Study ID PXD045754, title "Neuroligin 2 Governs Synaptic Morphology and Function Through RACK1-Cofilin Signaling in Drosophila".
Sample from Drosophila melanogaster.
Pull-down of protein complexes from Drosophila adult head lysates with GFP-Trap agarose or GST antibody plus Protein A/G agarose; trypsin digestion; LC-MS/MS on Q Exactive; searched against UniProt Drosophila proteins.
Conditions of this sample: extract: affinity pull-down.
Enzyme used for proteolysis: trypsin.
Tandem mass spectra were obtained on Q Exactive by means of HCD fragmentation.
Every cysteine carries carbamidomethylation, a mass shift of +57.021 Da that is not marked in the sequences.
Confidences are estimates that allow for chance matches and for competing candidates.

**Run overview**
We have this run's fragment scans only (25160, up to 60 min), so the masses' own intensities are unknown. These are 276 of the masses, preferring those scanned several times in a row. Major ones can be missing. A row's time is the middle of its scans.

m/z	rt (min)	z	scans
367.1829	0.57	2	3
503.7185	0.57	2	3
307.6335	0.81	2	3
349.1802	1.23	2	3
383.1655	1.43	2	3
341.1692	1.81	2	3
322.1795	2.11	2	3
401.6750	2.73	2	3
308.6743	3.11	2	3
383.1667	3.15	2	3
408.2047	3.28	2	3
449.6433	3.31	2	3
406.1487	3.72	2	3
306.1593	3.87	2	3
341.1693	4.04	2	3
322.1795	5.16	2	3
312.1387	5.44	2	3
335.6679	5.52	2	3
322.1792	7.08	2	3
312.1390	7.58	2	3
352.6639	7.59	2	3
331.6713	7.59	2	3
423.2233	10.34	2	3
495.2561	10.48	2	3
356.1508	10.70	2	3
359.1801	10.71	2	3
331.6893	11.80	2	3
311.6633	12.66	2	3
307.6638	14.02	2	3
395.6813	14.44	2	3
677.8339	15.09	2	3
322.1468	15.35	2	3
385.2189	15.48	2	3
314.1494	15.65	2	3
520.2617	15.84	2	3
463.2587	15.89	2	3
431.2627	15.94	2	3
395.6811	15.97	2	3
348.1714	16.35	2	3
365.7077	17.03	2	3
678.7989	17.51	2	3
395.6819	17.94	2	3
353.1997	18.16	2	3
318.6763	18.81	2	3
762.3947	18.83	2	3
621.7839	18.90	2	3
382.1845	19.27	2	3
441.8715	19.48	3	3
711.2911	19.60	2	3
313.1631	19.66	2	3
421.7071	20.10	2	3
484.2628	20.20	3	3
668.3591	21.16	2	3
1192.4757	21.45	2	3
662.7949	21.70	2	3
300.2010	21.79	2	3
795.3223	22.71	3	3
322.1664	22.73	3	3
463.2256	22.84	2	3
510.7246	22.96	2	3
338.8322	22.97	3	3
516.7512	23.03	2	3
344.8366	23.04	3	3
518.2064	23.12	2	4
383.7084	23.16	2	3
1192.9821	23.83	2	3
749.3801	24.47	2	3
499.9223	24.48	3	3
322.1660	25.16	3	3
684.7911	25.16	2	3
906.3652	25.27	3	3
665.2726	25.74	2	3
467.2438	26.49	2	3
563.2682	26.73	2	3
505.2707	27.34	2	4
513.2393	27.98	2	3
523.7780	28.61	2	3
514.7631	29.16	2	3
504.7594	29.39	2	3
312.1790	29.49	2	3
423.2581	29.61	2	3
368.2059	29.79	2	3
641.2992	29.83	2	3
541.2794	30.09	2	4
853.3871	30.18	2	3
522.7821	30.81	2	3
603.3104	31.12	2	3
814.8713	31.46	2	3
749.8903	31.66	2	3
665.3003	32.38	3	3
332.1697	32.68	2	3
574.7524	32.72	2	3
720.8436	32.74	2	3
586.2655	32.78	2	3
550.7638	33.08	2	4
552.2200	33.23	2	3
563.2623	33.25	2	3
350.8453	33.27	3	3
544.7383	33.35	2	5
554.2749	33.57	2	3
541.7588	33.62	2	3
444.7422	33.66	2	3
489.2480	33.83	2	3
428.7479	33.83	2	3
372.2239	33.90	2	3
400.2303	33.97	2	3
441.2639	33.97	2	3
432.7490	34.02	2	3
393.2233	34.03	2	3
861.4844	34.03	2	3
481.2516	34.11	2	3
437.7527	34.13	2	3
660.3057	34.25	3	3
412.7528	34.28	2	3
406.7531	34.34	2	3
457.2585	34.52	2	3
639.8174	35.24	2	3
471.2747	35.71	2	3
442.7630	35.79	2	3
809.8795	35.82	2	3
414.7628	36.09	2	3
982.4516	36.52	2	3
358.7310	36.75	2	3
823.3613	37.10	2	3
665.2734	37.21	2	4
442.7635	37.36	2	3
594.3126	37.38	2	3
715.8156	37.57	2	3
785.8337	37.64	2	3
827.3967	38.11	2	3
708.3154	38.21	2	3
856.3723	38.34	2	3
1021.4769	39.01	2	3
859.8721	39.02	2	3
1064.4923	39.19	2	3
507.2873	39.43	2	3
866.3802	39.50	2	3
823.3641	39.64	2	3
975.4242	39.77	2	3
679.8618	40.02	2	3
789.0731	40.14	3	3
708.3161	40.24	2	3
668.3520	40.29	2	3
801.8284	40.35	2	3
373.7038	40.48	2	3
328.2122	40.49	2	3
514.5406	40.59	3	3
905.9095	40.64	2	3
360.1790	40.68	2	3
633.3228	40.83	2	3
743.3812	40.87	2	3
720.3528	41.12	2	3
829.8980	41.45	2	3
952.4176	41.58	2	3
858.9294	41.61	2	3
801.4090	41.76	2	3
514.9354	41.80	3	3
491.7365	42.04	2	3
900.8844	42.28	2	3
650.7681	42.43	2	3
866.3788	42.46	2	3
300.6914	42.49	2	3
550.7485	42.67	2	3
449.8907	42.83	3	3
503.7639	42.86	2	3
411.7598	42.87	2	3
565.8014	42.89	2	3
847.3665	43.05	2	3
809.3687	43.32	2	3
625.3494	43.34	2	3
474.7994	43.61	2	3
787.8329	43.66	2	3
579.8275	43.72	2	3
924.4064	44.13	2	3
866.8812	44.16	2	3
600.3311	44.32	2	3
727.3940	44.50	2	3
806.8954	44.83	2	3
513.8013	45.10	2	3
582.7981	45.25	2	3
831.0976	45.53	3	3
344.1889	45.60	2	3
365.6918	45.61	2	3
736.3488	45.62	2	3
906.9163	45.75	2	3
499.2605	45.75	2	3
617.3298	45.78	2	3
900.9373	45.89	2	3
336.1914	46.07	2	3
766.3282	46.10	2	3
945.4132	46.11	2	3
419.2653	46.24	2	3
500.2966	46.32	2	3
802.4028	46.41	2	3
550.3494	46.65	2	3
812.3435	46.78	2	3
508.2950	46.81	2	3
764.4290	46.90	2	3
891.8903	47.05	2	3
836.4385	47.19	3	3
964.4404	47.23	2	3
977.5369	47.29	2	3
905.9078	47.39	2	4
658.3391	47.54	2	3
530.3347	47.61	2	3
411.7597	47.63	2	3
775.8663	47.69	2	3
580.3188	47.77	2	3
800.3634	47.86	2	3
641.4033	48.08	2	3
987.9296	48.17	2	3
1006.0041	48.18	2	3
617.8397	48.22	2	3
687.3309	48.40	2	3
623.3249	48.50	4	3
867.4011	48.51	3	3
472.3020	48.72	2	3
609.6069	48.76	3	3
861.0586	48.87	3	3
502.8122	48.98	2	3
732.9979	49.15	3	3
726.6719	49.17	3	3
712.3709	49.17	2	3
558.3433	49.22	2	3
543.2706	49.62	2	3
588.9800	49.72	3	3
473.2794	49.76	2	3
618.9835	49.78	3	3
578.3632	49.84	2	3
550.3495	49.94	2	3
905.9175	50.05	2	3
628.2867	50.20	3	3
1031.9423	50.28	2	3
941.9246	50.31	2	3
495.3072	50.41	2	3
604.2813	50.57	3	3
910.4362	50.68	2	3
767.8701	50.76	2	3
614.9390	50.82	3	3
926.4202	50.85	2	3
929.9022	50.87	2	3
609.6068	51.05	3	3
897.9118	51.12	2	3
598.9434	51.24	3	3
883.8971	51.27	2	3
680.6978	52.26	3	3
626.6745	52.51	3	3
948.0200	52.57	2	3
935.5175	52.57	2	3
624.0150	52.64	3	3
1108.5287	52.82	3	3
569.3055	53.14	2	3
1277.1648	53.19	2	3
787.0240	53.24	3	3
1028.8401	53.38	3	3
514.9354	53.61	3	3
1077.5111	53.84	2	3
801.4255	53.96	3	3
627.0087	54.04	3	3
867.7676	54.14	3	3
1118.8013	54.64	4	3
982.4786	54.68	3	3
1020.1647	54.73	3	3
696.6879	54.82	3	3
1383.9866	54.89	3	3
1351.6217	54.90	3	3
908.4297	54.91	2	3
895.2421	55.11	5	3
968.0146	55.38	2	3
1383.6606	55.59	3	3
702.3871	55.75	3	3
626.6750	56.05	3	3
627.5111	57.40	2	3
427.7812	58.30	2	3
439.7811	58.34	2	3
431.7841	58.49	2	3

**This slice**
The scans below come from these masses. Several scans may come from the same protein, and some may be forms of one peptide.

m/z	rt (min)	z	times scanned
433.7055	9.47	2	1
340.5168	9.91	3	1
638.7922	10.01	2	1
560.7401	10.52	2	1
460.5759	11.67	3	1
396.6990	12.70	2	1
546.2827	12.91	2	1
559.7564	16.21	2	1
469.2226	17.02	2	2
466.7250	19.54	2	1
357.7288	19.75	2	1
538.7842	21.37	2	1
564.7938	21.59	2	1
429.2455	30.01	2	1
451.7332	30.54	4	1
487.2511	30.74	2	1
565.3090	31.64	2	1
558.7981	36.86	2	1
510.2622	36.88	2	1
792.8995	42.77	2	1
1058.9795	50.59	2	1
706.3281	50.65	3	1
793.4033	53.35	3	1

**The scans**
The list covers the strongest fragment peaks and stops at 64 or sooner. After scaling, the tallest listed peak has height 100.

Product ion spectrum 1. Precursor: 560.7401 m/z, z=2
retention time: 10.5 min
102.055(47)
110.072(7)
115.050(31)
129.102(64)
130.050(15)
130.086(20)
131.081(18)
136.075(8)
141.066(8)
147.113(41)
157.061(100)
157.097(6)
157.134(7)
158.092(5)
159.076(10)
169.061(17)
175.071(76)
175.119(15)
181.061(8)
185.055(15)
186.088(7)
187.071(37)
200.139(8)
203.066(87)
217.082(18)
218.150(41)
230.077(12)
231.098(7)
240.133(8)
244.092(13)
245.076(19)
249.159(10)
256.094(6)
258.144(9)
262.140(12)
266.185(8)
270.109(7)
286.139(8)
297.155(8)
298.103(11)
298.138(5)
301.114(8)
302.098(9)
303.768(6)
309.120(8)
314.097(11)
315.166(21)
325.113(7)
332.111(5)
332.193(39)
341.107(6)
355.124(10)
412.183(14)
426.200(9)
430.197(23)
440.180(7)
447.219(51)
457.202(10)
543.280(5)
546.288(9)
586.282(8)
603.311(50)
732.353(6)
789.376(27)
Fragment ions: 147.113 = y1, 218.150 = y2, 332.193 = y3, 447.219 = y4, 546.288 = y5, 603.311 = y6, 732.353 = y7, 789.376 = y8, 203.066 = b2, 332.111 = b3, 129.102 = y1-H2O, 130.086 = y1-NH3, 200.139 = y2-H2O, 315.166 = y3-NH3, 430.197 = y4-NH3, 586.282 = y6-NH3, 185.055 = b2-H2O, 314.097 = b3-H2O, 175.071 = a2, 157.097 = int. GV, 158.092 = int. NA-CO, 159.076 = int. EG-CO, 169.061 = int. EG-H2O, 186.088 = int. NA, 187.071 = int. EG, 217.082 = int. DE-CO, 230.077 = int. DN, 244.092 = int. GEG, 245.076 = int. DE, 286.139 = int. EGV, 301.114 = int. DNA, 302.098 = int. DEG, 102.055 = imm. E
Candidates:
#1 SDEGEGVDNAK 99%
Protein: Karst, isoform E (kst, A8JNJ6)

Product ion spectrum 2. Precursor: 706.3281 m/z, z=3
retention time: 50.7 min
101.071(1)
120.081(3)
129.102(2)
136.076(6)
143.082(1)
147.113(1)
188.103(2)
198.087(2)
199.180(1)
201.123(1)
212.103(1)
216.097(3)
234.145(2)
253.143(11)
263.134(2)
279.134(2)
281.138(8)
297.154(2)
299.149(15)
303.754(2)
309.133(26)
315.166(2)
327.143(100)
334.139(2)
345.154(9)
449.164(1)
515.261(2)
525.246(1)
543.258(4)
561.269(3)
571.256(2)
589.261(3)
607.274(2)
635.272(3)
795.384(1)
Fragment ions: 147.113 = y1, 234.145 = y2, 795.384 = y7, 216.097 = b2, 315.166 = b3, 129.102 = y1-H2O, 198.087 = b2-H2O, 297.154 = b3-H2O, 188.103 = a2, 101.071 = imm. Q, 120.081 = imm. F, 136.076 = imm. Y
Candidates:
#1 NTVVDDSQTAYQDAFDISK 90%
Protein: 14-3-3 protein zeta (14-3-3zeta, P29310)

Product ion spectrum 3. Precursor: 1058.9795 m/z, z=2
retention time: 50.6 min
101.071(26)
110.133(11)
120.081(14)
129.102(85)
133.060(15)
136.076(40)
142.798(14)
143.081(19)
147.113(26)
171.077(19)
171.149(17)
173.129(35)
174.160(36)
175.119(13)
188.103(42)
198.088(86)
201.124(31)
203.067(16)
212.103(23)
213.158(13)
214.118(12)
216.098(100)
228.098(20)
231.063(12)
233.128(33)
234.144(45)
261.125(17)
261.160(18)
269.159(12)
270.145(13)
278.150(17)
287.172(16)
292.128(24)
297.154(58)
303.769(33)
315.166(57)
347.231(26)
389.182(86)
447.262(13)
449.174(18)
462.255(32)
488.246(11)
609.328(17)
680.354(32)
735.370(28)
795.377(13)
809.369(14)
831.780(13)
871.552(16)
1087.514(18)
Same neutral mass as scan 2, in a different charge state and at about the same time. Recurring here: scan 2's b2, b3, y1, y2 and y7.
Fragment ions: 147.113 = y1, 234.144 = y2, 347.231 = y3, 462.255 = y4, 609.328 = y5, 680.354 = y6, 795.377 = y7, 216.098 = b2, 315.166 = b3, 129.102 = y1-H2O, 198.088 = b2-H2O, 297.154 = b3-H2O, 188.103 = a2, 287.172 = a3, 173.129 = int. TV-CO, 201.124 = int. TV, 203.067 = int. DS, 231.063 = int. DD, 292.128 = int. YQ, 101.071 = imm. Q, 120.081 = imm. F, 136.076 = imm. Y
Candidates:
#1 NTVVDDSQTAYQDAFDISK 90%
Protein: 14-3-3 protein zeta (14-3-3zeta, P29310)

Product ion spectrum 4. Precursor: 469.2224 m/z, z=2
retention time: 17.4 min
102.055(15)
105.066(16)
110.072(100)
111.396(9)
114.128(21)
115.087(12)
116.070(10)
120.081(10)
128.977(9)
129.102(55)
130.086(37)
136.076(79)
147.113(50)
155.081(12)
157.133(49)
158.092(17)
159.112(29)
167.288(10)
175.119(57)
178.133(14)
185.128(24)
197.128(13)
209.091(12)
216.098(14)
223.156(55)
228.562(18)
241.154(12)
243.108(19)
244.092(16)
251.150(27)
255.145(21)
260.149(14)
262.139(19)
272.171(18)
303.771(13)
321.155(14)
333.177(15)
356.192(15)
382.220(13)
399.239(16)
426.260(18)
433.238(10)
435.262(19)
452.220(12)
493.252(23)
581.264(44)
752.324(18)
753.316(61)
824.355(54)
Fragment ions: 175.119 = y1, 452.220 = y3, 581.264 = y4, 753.316 = y6, 824.355 = y7, 185.128 = b2, 158.092 = y1-NH3, 321.155 = y2-NH3, 157.133 = a2, 244.092 = int. AGD, 102.055 = imm. E, 136.076 = imm. Y
Candidates:
#1 IAGDENYR 95%
Protein: Karst, isoform E (kst, A8JNJ6)

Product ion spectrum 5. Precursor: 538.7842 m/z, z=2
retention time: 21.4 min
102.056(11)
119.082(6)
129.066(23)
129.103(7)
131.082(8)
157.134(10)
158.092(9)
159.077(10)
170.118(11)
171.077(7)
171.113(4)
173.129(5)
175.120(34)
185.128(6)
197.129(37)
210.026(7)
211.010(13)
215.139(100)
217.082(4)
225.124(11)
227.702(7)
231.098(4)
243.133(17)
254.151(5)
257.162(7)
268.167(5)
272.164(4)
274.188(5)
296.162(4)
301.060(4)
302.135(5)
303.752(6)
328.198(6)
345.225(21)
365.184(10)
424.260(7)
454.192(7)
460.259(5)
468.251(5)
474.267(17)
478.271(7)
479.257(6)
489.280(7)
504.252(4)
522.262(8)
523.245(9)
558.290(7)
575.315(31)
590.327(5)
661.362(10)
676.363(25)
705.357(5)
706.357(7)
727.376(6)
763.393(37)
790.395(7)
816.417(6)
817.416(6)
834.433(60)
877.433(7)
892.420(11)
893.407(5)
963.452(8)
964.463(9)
Fragment ions: 175.120 = y1, 274.188 = y2, 345.225 = y3, 474.267 = y4, 575.315 = y5, 676.363 = y6, 763.393 = y7, 834.433 = y8, 243.133 = b2, 158.092 = y1-NH3, 257.162 = y2-NH3, 328.198 = y3-NH3, 558.290 = y5-NH3, 816.417 = y8-H2O, 225.124 = b2-H2O, 296.162 = b3-H2O, 102.056 = a1, 215.139 = a2, 131.082 = int. AS-CO, 157.134 = int. IA-CO, 159.077 = int. AS, 171.113 = int. AV, 185.128 = int. IA, 231.098 = int. TE, 302.135 = int. TEA
Candidates:
#1 EIASTTEAVR 99%
Protein: Karst, isoform E (kst, A8JNJ6)

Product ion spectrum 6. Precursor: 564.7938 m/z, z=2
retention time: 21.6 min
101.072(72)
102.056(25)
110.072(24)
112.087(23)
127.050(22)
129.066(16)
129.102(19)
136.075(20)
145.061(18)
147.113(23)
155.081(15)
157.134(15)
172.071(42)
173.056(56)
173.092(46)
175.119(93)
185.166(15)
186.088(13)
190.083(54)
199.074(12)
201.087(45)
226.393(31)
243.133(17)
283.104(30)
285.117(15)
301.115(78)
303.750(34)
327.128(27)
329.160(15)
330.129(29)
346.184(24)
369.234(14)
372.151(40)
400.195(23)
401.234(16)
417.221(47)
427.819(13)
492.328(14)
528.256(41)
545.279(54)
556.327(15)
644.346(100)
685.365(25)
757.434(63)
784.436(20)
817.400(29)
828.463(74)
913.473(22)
Fragment ions: 175.119 = y1, 346.184 = y3, 417.221 = y4, 545.279 = y5, 644.346 = y6, 757.434 = y7, 828.463 = y8, 173.056 = b2, 301.115 = b3, 372.151 = b4, 329.160 = y3-NH3, 400.195 = y4-NH3, 528.256 = y5-NH3, 283.104 = b3-H2O, 145.061 = a2, 129.066 = int. AG, 172.071 = int. GN, 186.088 = int. GQ, 101.072 = imm. Q, 112.087 = imm. R-NH3
Candidates:
#1 DGQALVQAGNR 99%
Protein: Karst, isoform E (kst, A8JNJ6)

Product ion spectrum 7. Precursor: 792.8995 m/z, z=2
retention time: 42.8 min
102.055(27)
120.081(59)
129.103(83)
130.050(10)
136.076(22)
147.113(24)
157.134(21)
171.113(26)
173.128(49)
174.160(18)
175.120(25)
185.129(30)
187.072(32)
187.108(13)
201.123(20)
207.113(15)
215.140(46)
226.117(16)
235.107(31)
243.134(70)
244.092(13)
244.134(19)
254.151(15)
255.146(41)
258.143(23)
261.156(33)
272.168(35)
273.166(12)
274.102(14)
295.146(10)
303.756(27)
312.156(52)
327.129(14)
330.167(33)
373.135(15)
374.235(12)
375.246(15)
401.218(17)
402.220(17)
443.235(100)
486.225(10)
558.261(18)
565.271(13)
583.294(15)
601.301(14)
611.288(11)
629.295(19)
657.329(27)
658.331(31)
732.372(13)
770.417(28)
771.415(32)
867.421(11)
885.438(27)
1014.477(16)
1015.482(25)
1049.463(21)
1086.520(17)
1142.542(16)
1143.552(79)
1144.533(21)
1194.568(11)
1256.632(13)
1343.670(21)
Fragment ions: 175.120 = y1, 272.168 = y2, 443.235 = y4, 558.261 = y5, 657.329 = y6, 770.417 = y7, 885.438 = y8, 1014.477 = y9, 243.134 = b2, 330.167 = b3, 1142.542 = b11, 255.146 = y2-NH3, 867.421 = y8-H2O, 312.156 = b3-H2O, 215.140 = a2, 258.143 = int. SIG, 373.135 = int. GAED, 102.055 = imm. E
Candidates:
#1 LESIGAEDIVDGNPR 99%
Protein: Karst, isoform E (kst, A8JNJ6)

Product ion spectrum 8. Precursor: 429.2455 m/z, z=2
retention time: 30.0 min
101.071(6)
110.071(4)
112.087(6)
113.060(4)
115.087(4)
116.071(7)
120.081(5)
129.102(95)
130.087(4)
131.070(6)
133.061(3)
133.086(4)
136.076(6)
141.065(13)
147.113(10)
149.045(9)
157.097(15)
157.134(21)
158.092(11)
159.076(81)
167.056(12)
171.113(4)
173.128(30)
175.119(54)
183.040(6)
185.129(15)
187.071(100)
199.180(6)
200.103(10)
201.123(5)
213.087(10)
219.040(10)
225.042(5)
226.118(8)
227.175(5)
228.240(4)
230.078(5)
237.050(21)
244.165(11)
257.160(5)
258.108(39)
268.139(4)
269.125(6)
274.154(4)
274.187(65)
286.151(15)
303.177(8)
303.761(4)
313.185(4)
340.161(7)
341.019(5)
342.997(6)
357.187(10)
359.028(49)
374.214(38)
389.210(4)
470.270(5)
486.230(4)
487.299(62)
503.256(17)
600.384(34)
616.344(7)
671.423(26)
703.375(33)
Fragment ions: 175.119 = y1, 303.177 = y2, 374.214 = y3, 487.299 = y4, 600.384 = y5, 671.423 = y6, 187.071 = b2, 258.108 = b3, 158.092 = y1-NH3, 286.151 = y2-NH3, 357.187 = y3-NH3, 470.270 = y4-NH3, 159.076 = a2, 157.134 = int. AL-CO, 185.129 = int. AL, 199.180 = int. LL-CO, 200.103 = int. AQ, 227.175 = int. LL, 313.185 = int. LAQ, 101.071 = imm. Q, 112.087 = imm. R-NH3
Candidates:
#1 DAALLAQR 99%
Protein: Karst, isoform E (kst, A8JNJ6)

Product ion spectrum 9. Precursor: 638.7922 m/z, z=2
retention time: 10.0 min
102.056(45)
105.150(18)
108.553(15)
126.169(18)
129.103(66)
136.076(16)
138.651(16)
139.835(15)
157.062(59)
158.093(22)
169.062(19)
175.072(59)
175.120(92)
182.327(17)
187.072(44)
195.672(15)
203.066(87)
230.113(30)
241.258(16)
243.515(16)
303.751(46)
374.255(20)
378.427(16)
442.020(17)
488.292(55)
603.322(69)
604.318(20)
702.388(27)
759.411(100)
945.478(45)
Against scan 1, the neutral mass is about 156.10 Da heavier. Shared peaks include scan 1's b2. Moved by the same mass: scan 1's y2 to 374.255 (y3 here), y3 to 488.292 (y4 here), y4 to 603.322 (y5 here), y5 to 702.388 (y6 here), y6 to 759.411 (y7 here).
Fragment ions: 175.120 = y1, 374.255 = y3, 488.292 = y4, 603.322 = y5, 702.388 = y6, 759.411 = y7, 945.478 = y9, 203.066 = b2, 158.093 = y1-NH3, 175.072 = a2, 169.062 = int. EG-H2O, 187.072 = int. EG, 102.056 = imm. E
Candidates:
#1 SDEGEGVDNAKR 99%
Protein: Karst, isoform E (kst, A8JNJ6)

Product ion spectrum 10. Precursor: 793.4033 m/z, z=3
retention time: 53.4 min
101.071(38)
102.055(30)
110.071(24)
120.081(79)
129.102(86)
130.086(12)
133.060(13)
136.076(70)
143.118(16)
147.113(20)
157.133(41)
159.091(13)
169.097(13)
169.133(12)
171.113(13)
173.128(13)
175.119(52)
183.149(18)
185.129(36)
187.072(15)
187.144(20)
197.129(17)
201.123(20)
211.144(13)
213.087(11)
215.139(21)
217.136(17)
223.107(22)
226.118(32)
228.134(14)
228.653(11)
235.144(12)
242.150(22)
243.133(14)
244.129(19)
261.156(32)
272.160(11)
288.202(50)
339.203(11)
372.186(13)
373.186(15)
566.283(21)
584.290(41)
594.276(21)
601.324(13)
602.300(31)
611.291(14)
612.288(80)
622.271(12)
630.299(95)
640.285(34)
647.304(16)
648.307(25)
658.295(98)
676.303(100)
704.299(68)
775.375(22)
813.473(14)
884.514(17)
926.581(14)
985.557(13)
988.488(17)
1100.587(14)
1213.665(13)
Fragment ions: 175.119 = y1, 288.202 = y2, 601.324 = y5, 813.473 = y7, 884.514 = y8, 985.557 = y9, 1100.587 = y10, 1213.665 = y11, 988.488 = b17^2+, 584.290 = y5-NH3, 101.071 = imm. Q, 102.055 = imm. E, 159.091 = imm. W
Candidates:
#1 VWM(ox)SEKM(ox)LQLDTAVITPDLR 80%
Protein: Karst, isoform E (kst, A8JNJ6), if the peptide is right

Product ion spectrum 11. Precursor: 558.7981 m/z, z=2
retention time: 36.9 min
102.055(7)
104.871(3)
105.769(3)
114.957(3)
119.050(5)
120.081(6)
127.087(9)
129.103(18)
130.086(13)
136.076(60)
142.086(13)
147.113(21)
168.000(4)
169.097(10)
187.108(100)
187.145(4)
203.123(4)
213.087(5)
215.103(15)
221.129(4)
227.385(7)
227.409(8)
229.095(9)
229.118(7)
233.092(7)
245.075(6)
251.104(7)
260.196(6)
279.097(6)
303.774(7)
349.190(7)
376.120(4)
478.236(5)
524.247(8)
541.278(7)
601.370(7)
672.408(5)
Fragment ions: 147.113 = y1, 260.196 = y2, 601.370 = y5, 672.408 = y6, 215.103 = b2, 129.103 = y1-H2O, 130.086 = y1-NH3, 187.108 = a2, 102.055 = imm. E
Candidates:
#1 DVETANNLLK 99%
Protein: Karst, isoform E (kst, A8JNJ6)

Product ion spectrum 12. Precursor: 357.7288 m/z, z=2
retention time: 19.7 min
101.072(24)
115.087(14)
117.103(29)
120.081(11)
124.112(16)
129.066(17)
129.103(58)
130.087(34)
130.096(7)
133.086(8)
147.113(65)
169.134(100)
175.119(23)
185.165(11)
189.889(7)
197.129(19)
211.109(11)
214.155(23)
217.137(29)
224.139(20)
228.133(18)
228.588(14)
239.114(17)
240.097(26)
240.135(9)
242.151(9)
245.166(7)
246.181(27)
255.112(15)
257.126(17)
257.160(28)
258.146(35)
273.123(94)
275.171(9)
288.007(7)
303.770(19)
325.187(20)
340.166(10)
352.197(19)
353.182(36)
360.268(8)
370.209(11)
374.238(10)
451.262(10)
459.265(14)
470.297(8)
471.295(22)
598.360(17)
Fragment ions: none made
Candidates: no confident match

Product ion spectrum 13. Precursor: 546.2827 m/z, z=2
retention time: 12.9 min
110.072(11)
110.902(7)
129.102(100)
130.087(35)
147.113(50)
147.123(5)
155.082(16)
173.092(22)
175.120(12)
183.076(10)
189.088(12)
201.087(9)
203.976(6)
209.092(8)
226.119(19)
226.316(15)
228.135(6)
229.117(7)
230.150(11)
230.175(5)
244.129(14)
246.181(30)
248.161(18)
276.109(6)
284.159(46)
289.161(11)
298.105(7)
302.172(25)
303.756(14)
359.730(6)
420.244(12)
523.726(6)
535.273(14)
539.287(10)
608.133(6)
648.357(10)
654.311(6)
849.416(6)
Fragment ions: 147.113 = y1, 248.161 = y2, 420.244 = y4, 535.273 = y5, 648.357 = y6, 201.087 = b2, 129.102 = y1-H2O, 130.087 = y1-NH3, 230.150 = y2-H2O, 183.076 = b2-H2O, 298.105 = b3-H2O, 539.287 = b5-H2O, 654.311 = b6-H2O, 173.092 = a2
Candidates:
#1 EADKIDATTK 98%
Protein: Karst, isoform E (kst, A8JNJ6)

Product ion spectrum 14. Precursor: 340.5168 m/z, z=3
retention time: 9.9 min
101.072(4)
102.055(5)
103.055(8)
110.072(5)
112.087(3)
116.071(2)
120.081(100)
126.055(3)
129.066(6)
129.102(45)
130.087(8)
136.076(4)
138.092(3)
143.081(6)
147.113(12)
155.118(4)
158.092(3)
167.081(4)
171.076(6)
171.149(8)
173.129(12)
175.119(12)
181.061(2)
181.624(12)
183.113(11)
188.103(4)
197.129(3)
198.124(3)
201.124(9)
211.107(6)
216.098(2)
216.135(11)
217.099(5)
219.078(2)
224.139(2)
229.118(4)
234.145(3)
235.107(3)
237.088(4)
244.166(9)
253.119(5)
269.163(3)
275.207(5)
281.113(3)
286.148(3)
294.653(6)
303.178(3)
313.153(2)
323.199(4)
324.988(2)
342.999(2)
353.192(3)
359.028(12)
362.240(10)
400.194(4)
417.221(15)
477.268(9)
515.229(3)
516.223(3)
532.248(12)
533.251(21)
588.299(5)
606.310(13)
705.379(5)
Fragment ions: 147.113 = y1, 275.207 = y2, 362.240 = y3, 181.624 = y3^2+, 477.268 = y4, 606.310 = y5, 705.379 = y6, 353.192 = y6^2+, 216.098 = b2, 129.102 = y1-H2O, 130.087 = y1-NH3, 588.299 = y5-H2O, 294.653 = y5-H2O^2+, 188.103 = a2, 102.055 = imm. E
Candidates:
#1 NTVVEDSKK 99%
Protein: a variant or close relative of 14-3-3 protein zeta (14-3-3zeta, P29310)

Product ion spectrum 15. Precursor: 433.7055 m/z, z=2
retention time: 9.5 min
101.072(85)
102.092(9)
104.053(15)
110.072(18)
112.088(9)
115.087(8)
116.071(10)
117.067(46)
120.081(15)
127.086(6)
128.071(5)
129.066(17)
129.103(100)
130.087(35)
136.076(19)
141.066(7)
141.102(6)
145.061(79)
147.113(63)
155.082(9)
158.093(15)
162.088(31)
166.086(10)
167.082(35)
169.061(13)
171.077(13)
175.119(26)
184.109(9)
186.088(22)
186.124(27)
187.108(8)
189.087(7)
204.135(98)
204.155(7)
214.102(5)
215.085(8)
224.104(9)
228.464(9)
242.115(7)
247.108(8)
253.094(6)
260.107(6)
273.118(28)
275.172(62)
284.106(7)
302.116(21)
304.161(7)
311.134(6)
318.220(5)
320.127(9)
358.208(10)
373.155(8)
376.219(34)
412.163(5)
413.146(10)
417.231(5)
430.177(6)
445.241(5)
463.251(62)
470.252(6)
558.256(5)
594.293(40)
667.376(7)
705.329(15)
Fragment ions: 147.113 = y1, 204.135 = y2, 275.172 = y3, 376.219 = y4, 463.251 = y5, 594.293 = y6, 145.061 = b2, 273.118 = b3, 129.103 = y1-H2O, 130.087 = y1-NH3, 186.124 = y2-H2O, 187.108 = y2-NH3, 358.208 = y4-H2O, 445.241 = y5-H2O, 705.329 = y7-NH3, 117.067 = a2, 129.066 = int. AG, 158.093 = int. GQ-CO, 171.077 = int. ST-H2O, 186.088 = int. GQ, 189.087 = int. ST, 260.107 = int. QM, 302.116 = int. MST-H2O, 320.127 = int. MST, 101.072 = imm. Q, 104.053 = imm. M
Candidates:
#1 SGQMSTAGK 99%
Protein: Karst, isoform E (kst, A8JNJ6)

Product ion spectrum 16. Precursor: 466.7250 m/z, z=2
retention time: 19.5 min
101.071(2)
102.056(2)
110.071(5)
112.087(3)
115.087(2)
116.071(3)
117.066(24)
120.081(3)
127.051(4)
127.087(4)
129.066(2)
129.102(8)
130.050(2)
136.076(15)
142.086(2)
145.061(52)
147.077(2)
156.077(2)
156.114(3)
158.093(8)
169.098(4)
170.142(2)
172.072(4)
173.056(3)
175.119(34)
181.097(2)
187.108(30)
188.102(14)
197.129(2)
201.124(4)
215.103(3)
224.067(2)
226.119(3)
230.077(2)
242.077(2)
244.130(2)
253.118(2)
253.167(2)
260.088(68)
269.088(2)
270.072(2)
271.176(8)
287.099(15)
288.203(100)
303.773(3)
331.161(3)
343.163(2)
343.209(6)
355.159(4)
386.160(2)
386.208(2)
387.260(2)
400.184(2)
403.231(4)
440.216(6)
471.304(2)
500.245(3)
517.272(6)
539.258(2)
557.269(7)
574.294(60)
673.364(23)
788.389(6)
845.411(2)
Fragment ions: 175.119 = y1, 288.203 = y2, 403.231 = y3, 517.272 = y4, 574.294 = y5, 673.364 = y6, 788.389 = y7, 845.411 = y8, 145.061 = b2, 260.088 = b3, 158.093 = y1-NH3, 271.176 = y2-NH3, 500.245 = y4-NH3, 557.269 = y5-NH3, 127.051 = b2-H2O, 242.077 = b3-H2O, 117.066 = a2, 172.072 = int. GN, 173.056 = int. GD, 187.108 = int. DV-CO, 215.103 = int. DV, 230.077 = int. ND, 287.099 = int. GND, 343.163 = int. NDL, 400.184 = int. GNDL, 112.087 = imm. R-NH3
Candidates:
#1 SGDVGNDLR 99%
Protein: Karst, isoform E (kst, A8JNJ6)

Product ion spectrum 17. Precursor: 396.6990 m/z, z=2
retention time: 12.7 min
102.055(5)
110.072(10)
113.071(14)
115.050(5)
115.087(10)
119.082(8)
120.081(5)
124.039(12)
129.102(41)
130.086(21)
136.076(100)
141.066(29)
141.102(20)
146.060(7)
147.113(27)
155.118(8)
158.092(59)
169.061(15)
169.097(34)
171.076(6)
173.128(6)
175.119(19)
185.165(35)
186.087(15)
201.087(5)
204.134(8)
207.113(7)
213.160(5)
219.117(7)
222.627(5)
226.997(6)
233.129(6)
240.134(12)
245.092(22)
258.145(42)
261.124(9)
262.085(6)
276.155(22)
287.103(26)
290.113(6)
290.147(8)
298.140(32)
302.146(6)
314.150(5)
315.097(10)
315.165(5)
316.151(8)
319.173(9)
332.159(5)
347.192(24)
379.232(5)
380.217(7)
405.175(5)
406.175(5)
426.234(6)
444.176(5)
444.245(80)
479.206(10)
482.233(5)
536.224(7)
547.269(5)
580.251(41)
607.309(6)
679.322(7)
Fragment ions: 147.113 = y1, 276.155 = y2, 347.192 = y3, 444.245 = y4, 222.627 = y4^2+, 607.309 = y5, 186.087 = b2, 129.102 = y1-H2O, 130.086 = y1-NH3, 258.145 = y2-H2O, 426.234 = y4-H2O, 169.061 = b2-NH3, 158.092 = a2, 141.102 = int. PA-CO, 169.097 = int. PA, 201.087 = int. AE, 233.129 = int. YP-CO, 261.124 = int. YP, 298.140 = int. PAE, 332.159 = int. AYP, 102.055 = imm. E, 136.076 = imm. Y
Candidates:
#1 NAYPAEK 99%
Protein: Karst, isoform E (kst, A8JNJ6)

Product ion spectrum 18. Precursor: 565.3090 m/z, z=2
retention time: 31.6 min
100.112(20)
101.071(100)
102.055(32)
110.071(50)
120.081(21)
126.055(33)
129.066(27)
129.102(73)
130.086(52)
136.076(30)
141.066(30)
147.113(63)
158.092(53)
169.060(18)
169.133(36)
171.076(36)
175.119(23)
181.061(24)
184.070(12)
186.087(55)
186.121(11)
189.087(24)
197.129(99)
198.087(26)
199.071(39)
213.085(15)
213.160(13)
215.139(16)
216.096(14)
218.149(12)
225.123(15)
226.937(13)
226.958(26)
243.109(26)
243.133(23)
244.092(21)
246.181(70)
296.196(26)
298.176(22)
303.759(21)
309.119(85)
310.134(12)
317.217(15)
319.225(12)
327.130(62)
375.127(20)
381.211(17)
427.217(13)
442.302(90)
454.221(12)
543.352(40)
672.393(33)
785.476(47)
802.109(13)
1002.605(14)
Fragment ions: 147.113 = y1, 246.181 = y2, 442.302 = y4, 543.352 = y5, 672.393 = y6, 785.476 = y7, 129.102 = y1-H2O, 130.086 = y1-NH3, 199.071 = b2-H2O, 327.130 = b3-H2O, 102.055 = a1, 189.087 = a2, 296.196 = int. PVV, 298.176 = int. TPV, 427.217 = int. ETPV, 101.071 = imm. Q
Candidates:
#1 ESQLETPVVK 99%
Protein: Ubiquitin fusion degradation protein 1 homolog (Ufd1, Q9VTF9)

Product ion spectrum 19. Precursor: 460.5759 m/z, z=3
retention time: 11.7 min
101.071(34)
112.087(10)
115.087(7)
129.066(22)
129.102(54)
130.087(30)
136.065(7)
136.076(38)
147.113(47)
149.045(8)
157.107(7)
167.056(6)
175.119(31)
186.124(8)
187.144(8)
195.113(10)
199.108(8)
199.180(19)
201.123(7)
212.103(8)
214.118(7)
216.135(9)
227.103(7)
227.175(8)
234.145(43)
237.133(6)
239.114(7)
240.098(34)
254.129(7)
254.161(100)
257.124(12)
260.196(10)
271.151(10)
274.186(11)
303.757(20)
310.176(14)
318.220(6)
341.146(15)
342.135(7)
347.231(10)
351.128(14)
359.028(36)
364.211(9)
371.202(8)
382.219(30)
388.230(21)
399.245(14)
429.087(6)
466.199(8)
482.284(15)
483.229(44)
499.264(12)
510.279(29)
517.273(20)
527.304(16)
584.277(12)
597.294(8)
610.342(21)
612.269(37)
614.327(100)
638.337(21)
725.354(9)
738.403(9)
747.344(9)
Fragment ions: 175.119 = y1, 274.186 = y2, 388.230 = y3, 517.273 = y4, 614.327 = y5, 254.161 = b2, 382.219 = b3, 510.279 = b4, 638.337 = b5, 157.107 = y1-H2O, 371.202 = y3-NH3, 499.264 = y4-H2O, 597.294 = y5-NH3, 725.354 = y6-NH3, 237.133 = b2-NH3, 364.211 = b3-H2O, 482.284 = a4, 610.342 = a5, 341.146 = int. PEN, 101.071 = imm. Q, 112.087 = imm. R-NH3
Candidates:
#1 RPQQQQPENVR 99%
Protein: a variant or close relative of Karst, isoform E (kst, A8JNJ6)

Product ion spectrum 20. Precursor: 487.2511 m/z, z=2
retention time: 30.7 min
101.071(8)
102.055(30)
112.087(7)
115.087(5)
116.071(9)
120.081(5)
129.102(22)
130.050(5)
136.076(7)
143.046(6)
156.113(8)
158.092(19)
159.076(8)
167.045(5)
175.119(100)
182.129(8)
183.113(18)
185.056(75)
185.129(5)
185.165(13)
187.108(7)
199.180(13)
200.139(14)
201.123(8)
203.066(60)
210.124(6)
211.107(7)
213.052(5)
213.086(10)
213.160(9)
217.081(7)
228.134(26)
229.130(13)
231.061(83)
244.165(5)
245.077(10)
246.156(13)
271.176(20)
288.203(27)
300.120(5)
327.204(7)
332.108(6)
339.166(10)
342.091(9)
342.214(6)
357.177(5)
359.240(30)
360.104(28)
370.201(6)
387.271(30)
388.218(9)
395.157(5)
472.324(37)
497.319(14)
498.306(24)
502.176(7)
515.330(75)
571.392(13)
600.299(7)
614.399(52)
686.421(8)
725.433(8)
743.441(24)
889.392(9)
Fragment ions: 175.119 = y1, 288.203 = y2, 387.271 = y3, 515.330 = y4, 614.399 = y5, 743.441 = y6, 231.061 = b2, 360.104 = b3, 158.092 = y1-NH3, 271.176 = y2-NH3, 497.319 = y4-H2O, 498.306 = y4-NH3, 725.433 = y6-H2O, 213.052 = b2-H2O, 342.091 = b3-H2O, 203.066 = a2, 332.108 = a3, 185.165 = int. VI-CO, 200.139 = int. VQ-CO, 213.160 = int. VI, 217.081 = int. DE-CO, 228.134 = int. VQ, 245.077 = int. DE, 327.204 = int. VQV, 339.166 = int. EVQ-H2O, 357.177 = int. EVQ, 101.071 = imm. Q, 102.055 = imm. E, 112.087 = imm. R-NH3
Candidates:
#1 DDEVQVIR 99%
Protein: GEO07453p1 (RpL26, Q9VVU2)

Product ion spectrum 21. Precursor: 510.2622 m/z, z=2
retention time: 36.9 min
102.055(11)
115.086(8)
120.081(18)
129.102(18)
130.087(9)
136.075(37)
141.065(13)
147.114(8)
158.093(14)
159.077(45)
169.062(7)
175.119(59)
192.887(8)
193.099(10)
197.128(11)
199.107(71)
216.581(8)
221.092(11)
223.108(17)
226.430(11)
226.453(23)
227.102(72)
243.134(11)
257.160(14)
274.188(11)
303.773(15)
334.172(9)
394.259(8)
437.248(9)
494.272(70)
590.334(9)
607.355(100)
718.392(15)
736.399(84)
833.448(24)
Fragment ions: 175.119 = y1, 274.188 = y2, 437.248 = y3, 494.272 = y4, 607.355 = y5, 736.399 = y6, 833.448 = y7, 158.093 = y1-NH3, 257.160 = y2-NH3, 590.334 = y5-NH3, 718.392 = y6-H2O, 169.062 = b2-H2O, 159.077 = a2, 193.099 = int. GY-CO, 199.107 = int. PE-CO, 221.092 = int. GY, 227.102 = int. PE, 243.134 = int. EL, 102.055 = imm. E, 136.075 = imm. Y
Candidates:
#1 DAPELGYVR 99%
Protein: Nuclear protein localization protein 4 homolog (Npl4, Q9VBP9)

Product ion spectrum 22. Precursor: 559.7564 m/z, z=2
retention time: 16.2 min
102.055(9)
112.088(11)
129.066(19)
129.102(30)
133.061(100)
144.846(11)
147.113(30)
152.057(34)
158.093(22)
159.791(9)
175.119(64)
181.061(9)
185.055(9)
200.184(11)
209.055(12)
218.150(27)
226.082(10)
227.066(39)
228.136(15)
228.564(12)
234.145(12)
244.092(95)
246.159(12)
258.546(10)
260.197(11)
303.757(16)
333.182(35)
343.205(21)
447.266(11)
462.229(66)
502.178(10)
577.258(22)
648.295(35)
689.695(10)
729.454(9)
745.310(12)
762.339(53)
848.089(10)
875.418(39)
Fragment ions: 175.119 = y1, 246.159 = y2, 333.182 = y3, 462.229 = y4, 577.258 = y5, 648.295 = y6, 762.339 = y7, 875.418 = y8, 244.092 = b2, 158.093 = y1-NH3, 745.310 = y7-NH3, 226.082 = b2-H2O, 227.066 = b2-NH3, 228.136 = int. LN, 102.055 = imm. E, 112.088 = imm. R-NH3
Candidates:
#1 DQLNADESAR 99%
Protein: Karst, isoform E (kst, A8JNJ6)

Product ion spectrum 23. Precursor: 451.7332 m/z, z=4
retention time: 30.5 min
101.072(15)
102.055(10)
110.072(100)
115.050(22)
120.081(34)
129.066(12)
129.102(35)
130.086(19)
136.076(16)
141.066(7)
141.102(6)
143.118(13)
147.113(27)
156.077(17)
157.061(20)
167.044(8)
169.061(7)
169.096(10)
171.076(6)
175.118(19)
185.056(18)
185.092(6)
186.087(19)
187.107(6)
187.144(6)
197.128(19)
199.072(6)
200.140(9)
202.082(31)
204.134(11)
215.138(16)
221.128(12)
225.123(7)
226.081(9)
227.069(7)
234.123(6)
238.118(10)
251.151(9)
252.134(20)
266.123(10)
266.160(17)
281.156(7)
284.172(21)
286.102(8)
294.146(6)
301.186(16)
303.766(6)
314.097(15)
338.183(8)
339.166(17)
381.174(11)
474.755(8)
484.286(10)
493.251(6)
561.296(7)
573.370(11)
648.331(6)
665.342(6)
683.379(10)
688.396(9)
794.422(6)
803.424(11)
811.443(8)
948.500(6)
Fragment ions: 147.113 = y1, 284.172 = y2, 484.286 = y4, 683.379 = y6, 811.443 = y7, 948.500 = y8, 474.755 = y8^2+, 202.082 = b2, 129.102 = y1-H2O, 130.086 = y1-NH3, 266.160 = y2-H2O, 794.422 = y7-NH3, 185.056 = b2-NH3, 314.097 = b3-NH3, 338.183 = int. SLH, 493.251 = int. QNLH, 101.072 = imm. Q, 102.055 = imm. E, 110.072 = imm. H
Candidates:
#1 SNELGQNLHQAQSLHK 90%
Protein: Karst, isoform E (kst, A8JNJ6)

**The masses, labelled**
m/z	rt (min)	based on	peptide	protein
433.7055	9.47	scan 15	SGQMSTAGK	kst
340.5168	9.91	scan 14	NTVVEDSKK	a variant or close relative of 14-3-3zeta
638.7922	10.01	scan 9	SDEGEGVDNAKR	kst
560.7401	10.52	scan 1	SDEGEGVDNAK	kst
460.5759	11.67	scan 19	RPQQQQPENVR	a variant or close relative of kst
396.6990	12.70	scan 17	NAYPAEK	kst
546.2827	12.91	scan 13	EADKIDATTK	kst
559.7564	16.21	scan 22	DQLNADESAR	kst
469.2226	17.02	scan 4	IAGDENYR	kst
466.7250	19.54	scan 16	SGDVGNDLR	kst
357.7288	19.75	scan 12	unlabelled	-
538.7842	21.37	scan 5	EIASTTEAVR	kst
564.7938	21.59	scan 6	DGQALVQAGNR	kst
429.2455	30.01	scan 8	DAALLAQR	kst
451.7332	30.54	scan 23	SNELGQNLHQAQSLHK	kst
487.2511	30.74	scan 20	DDEVQVIR	RpL26
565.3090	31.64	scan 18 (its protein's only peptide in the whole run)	ESQLETPVVK	Ufd1 (rests on one peptide)
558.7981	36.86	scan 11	DVETANNLLK	kst
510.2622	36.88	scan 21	DAPELGYVR	Npl4
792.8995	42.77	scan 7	LESIGAEDIVDGNPR	kst
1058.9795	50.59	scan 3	NTVVDDSQTAYQDAFDISK	14-3-3zeta
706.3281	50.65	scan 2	NTVVDDSQTAYQDAFDISK	14-3-3zeta
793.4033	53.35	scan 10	VWM(ox)SEKM(ox)LQLDTAVITPDLR (uncertain)	kst, if the peptide is right

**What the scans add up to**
- Scans 1, 4, 5, 6, 7, 8, 9, 11, 13, 15, 16, 17, 19, 22 and 23: 15 peptides of Karst, isoform E (kst, A8JNJ6) or of its close relatives. Scan 10 may belong here too.
- Scans 2, 3 and 14: 2 peptides of 14-3-3 protein zeta (14-3-3zeta, P29310) or of its close relatives.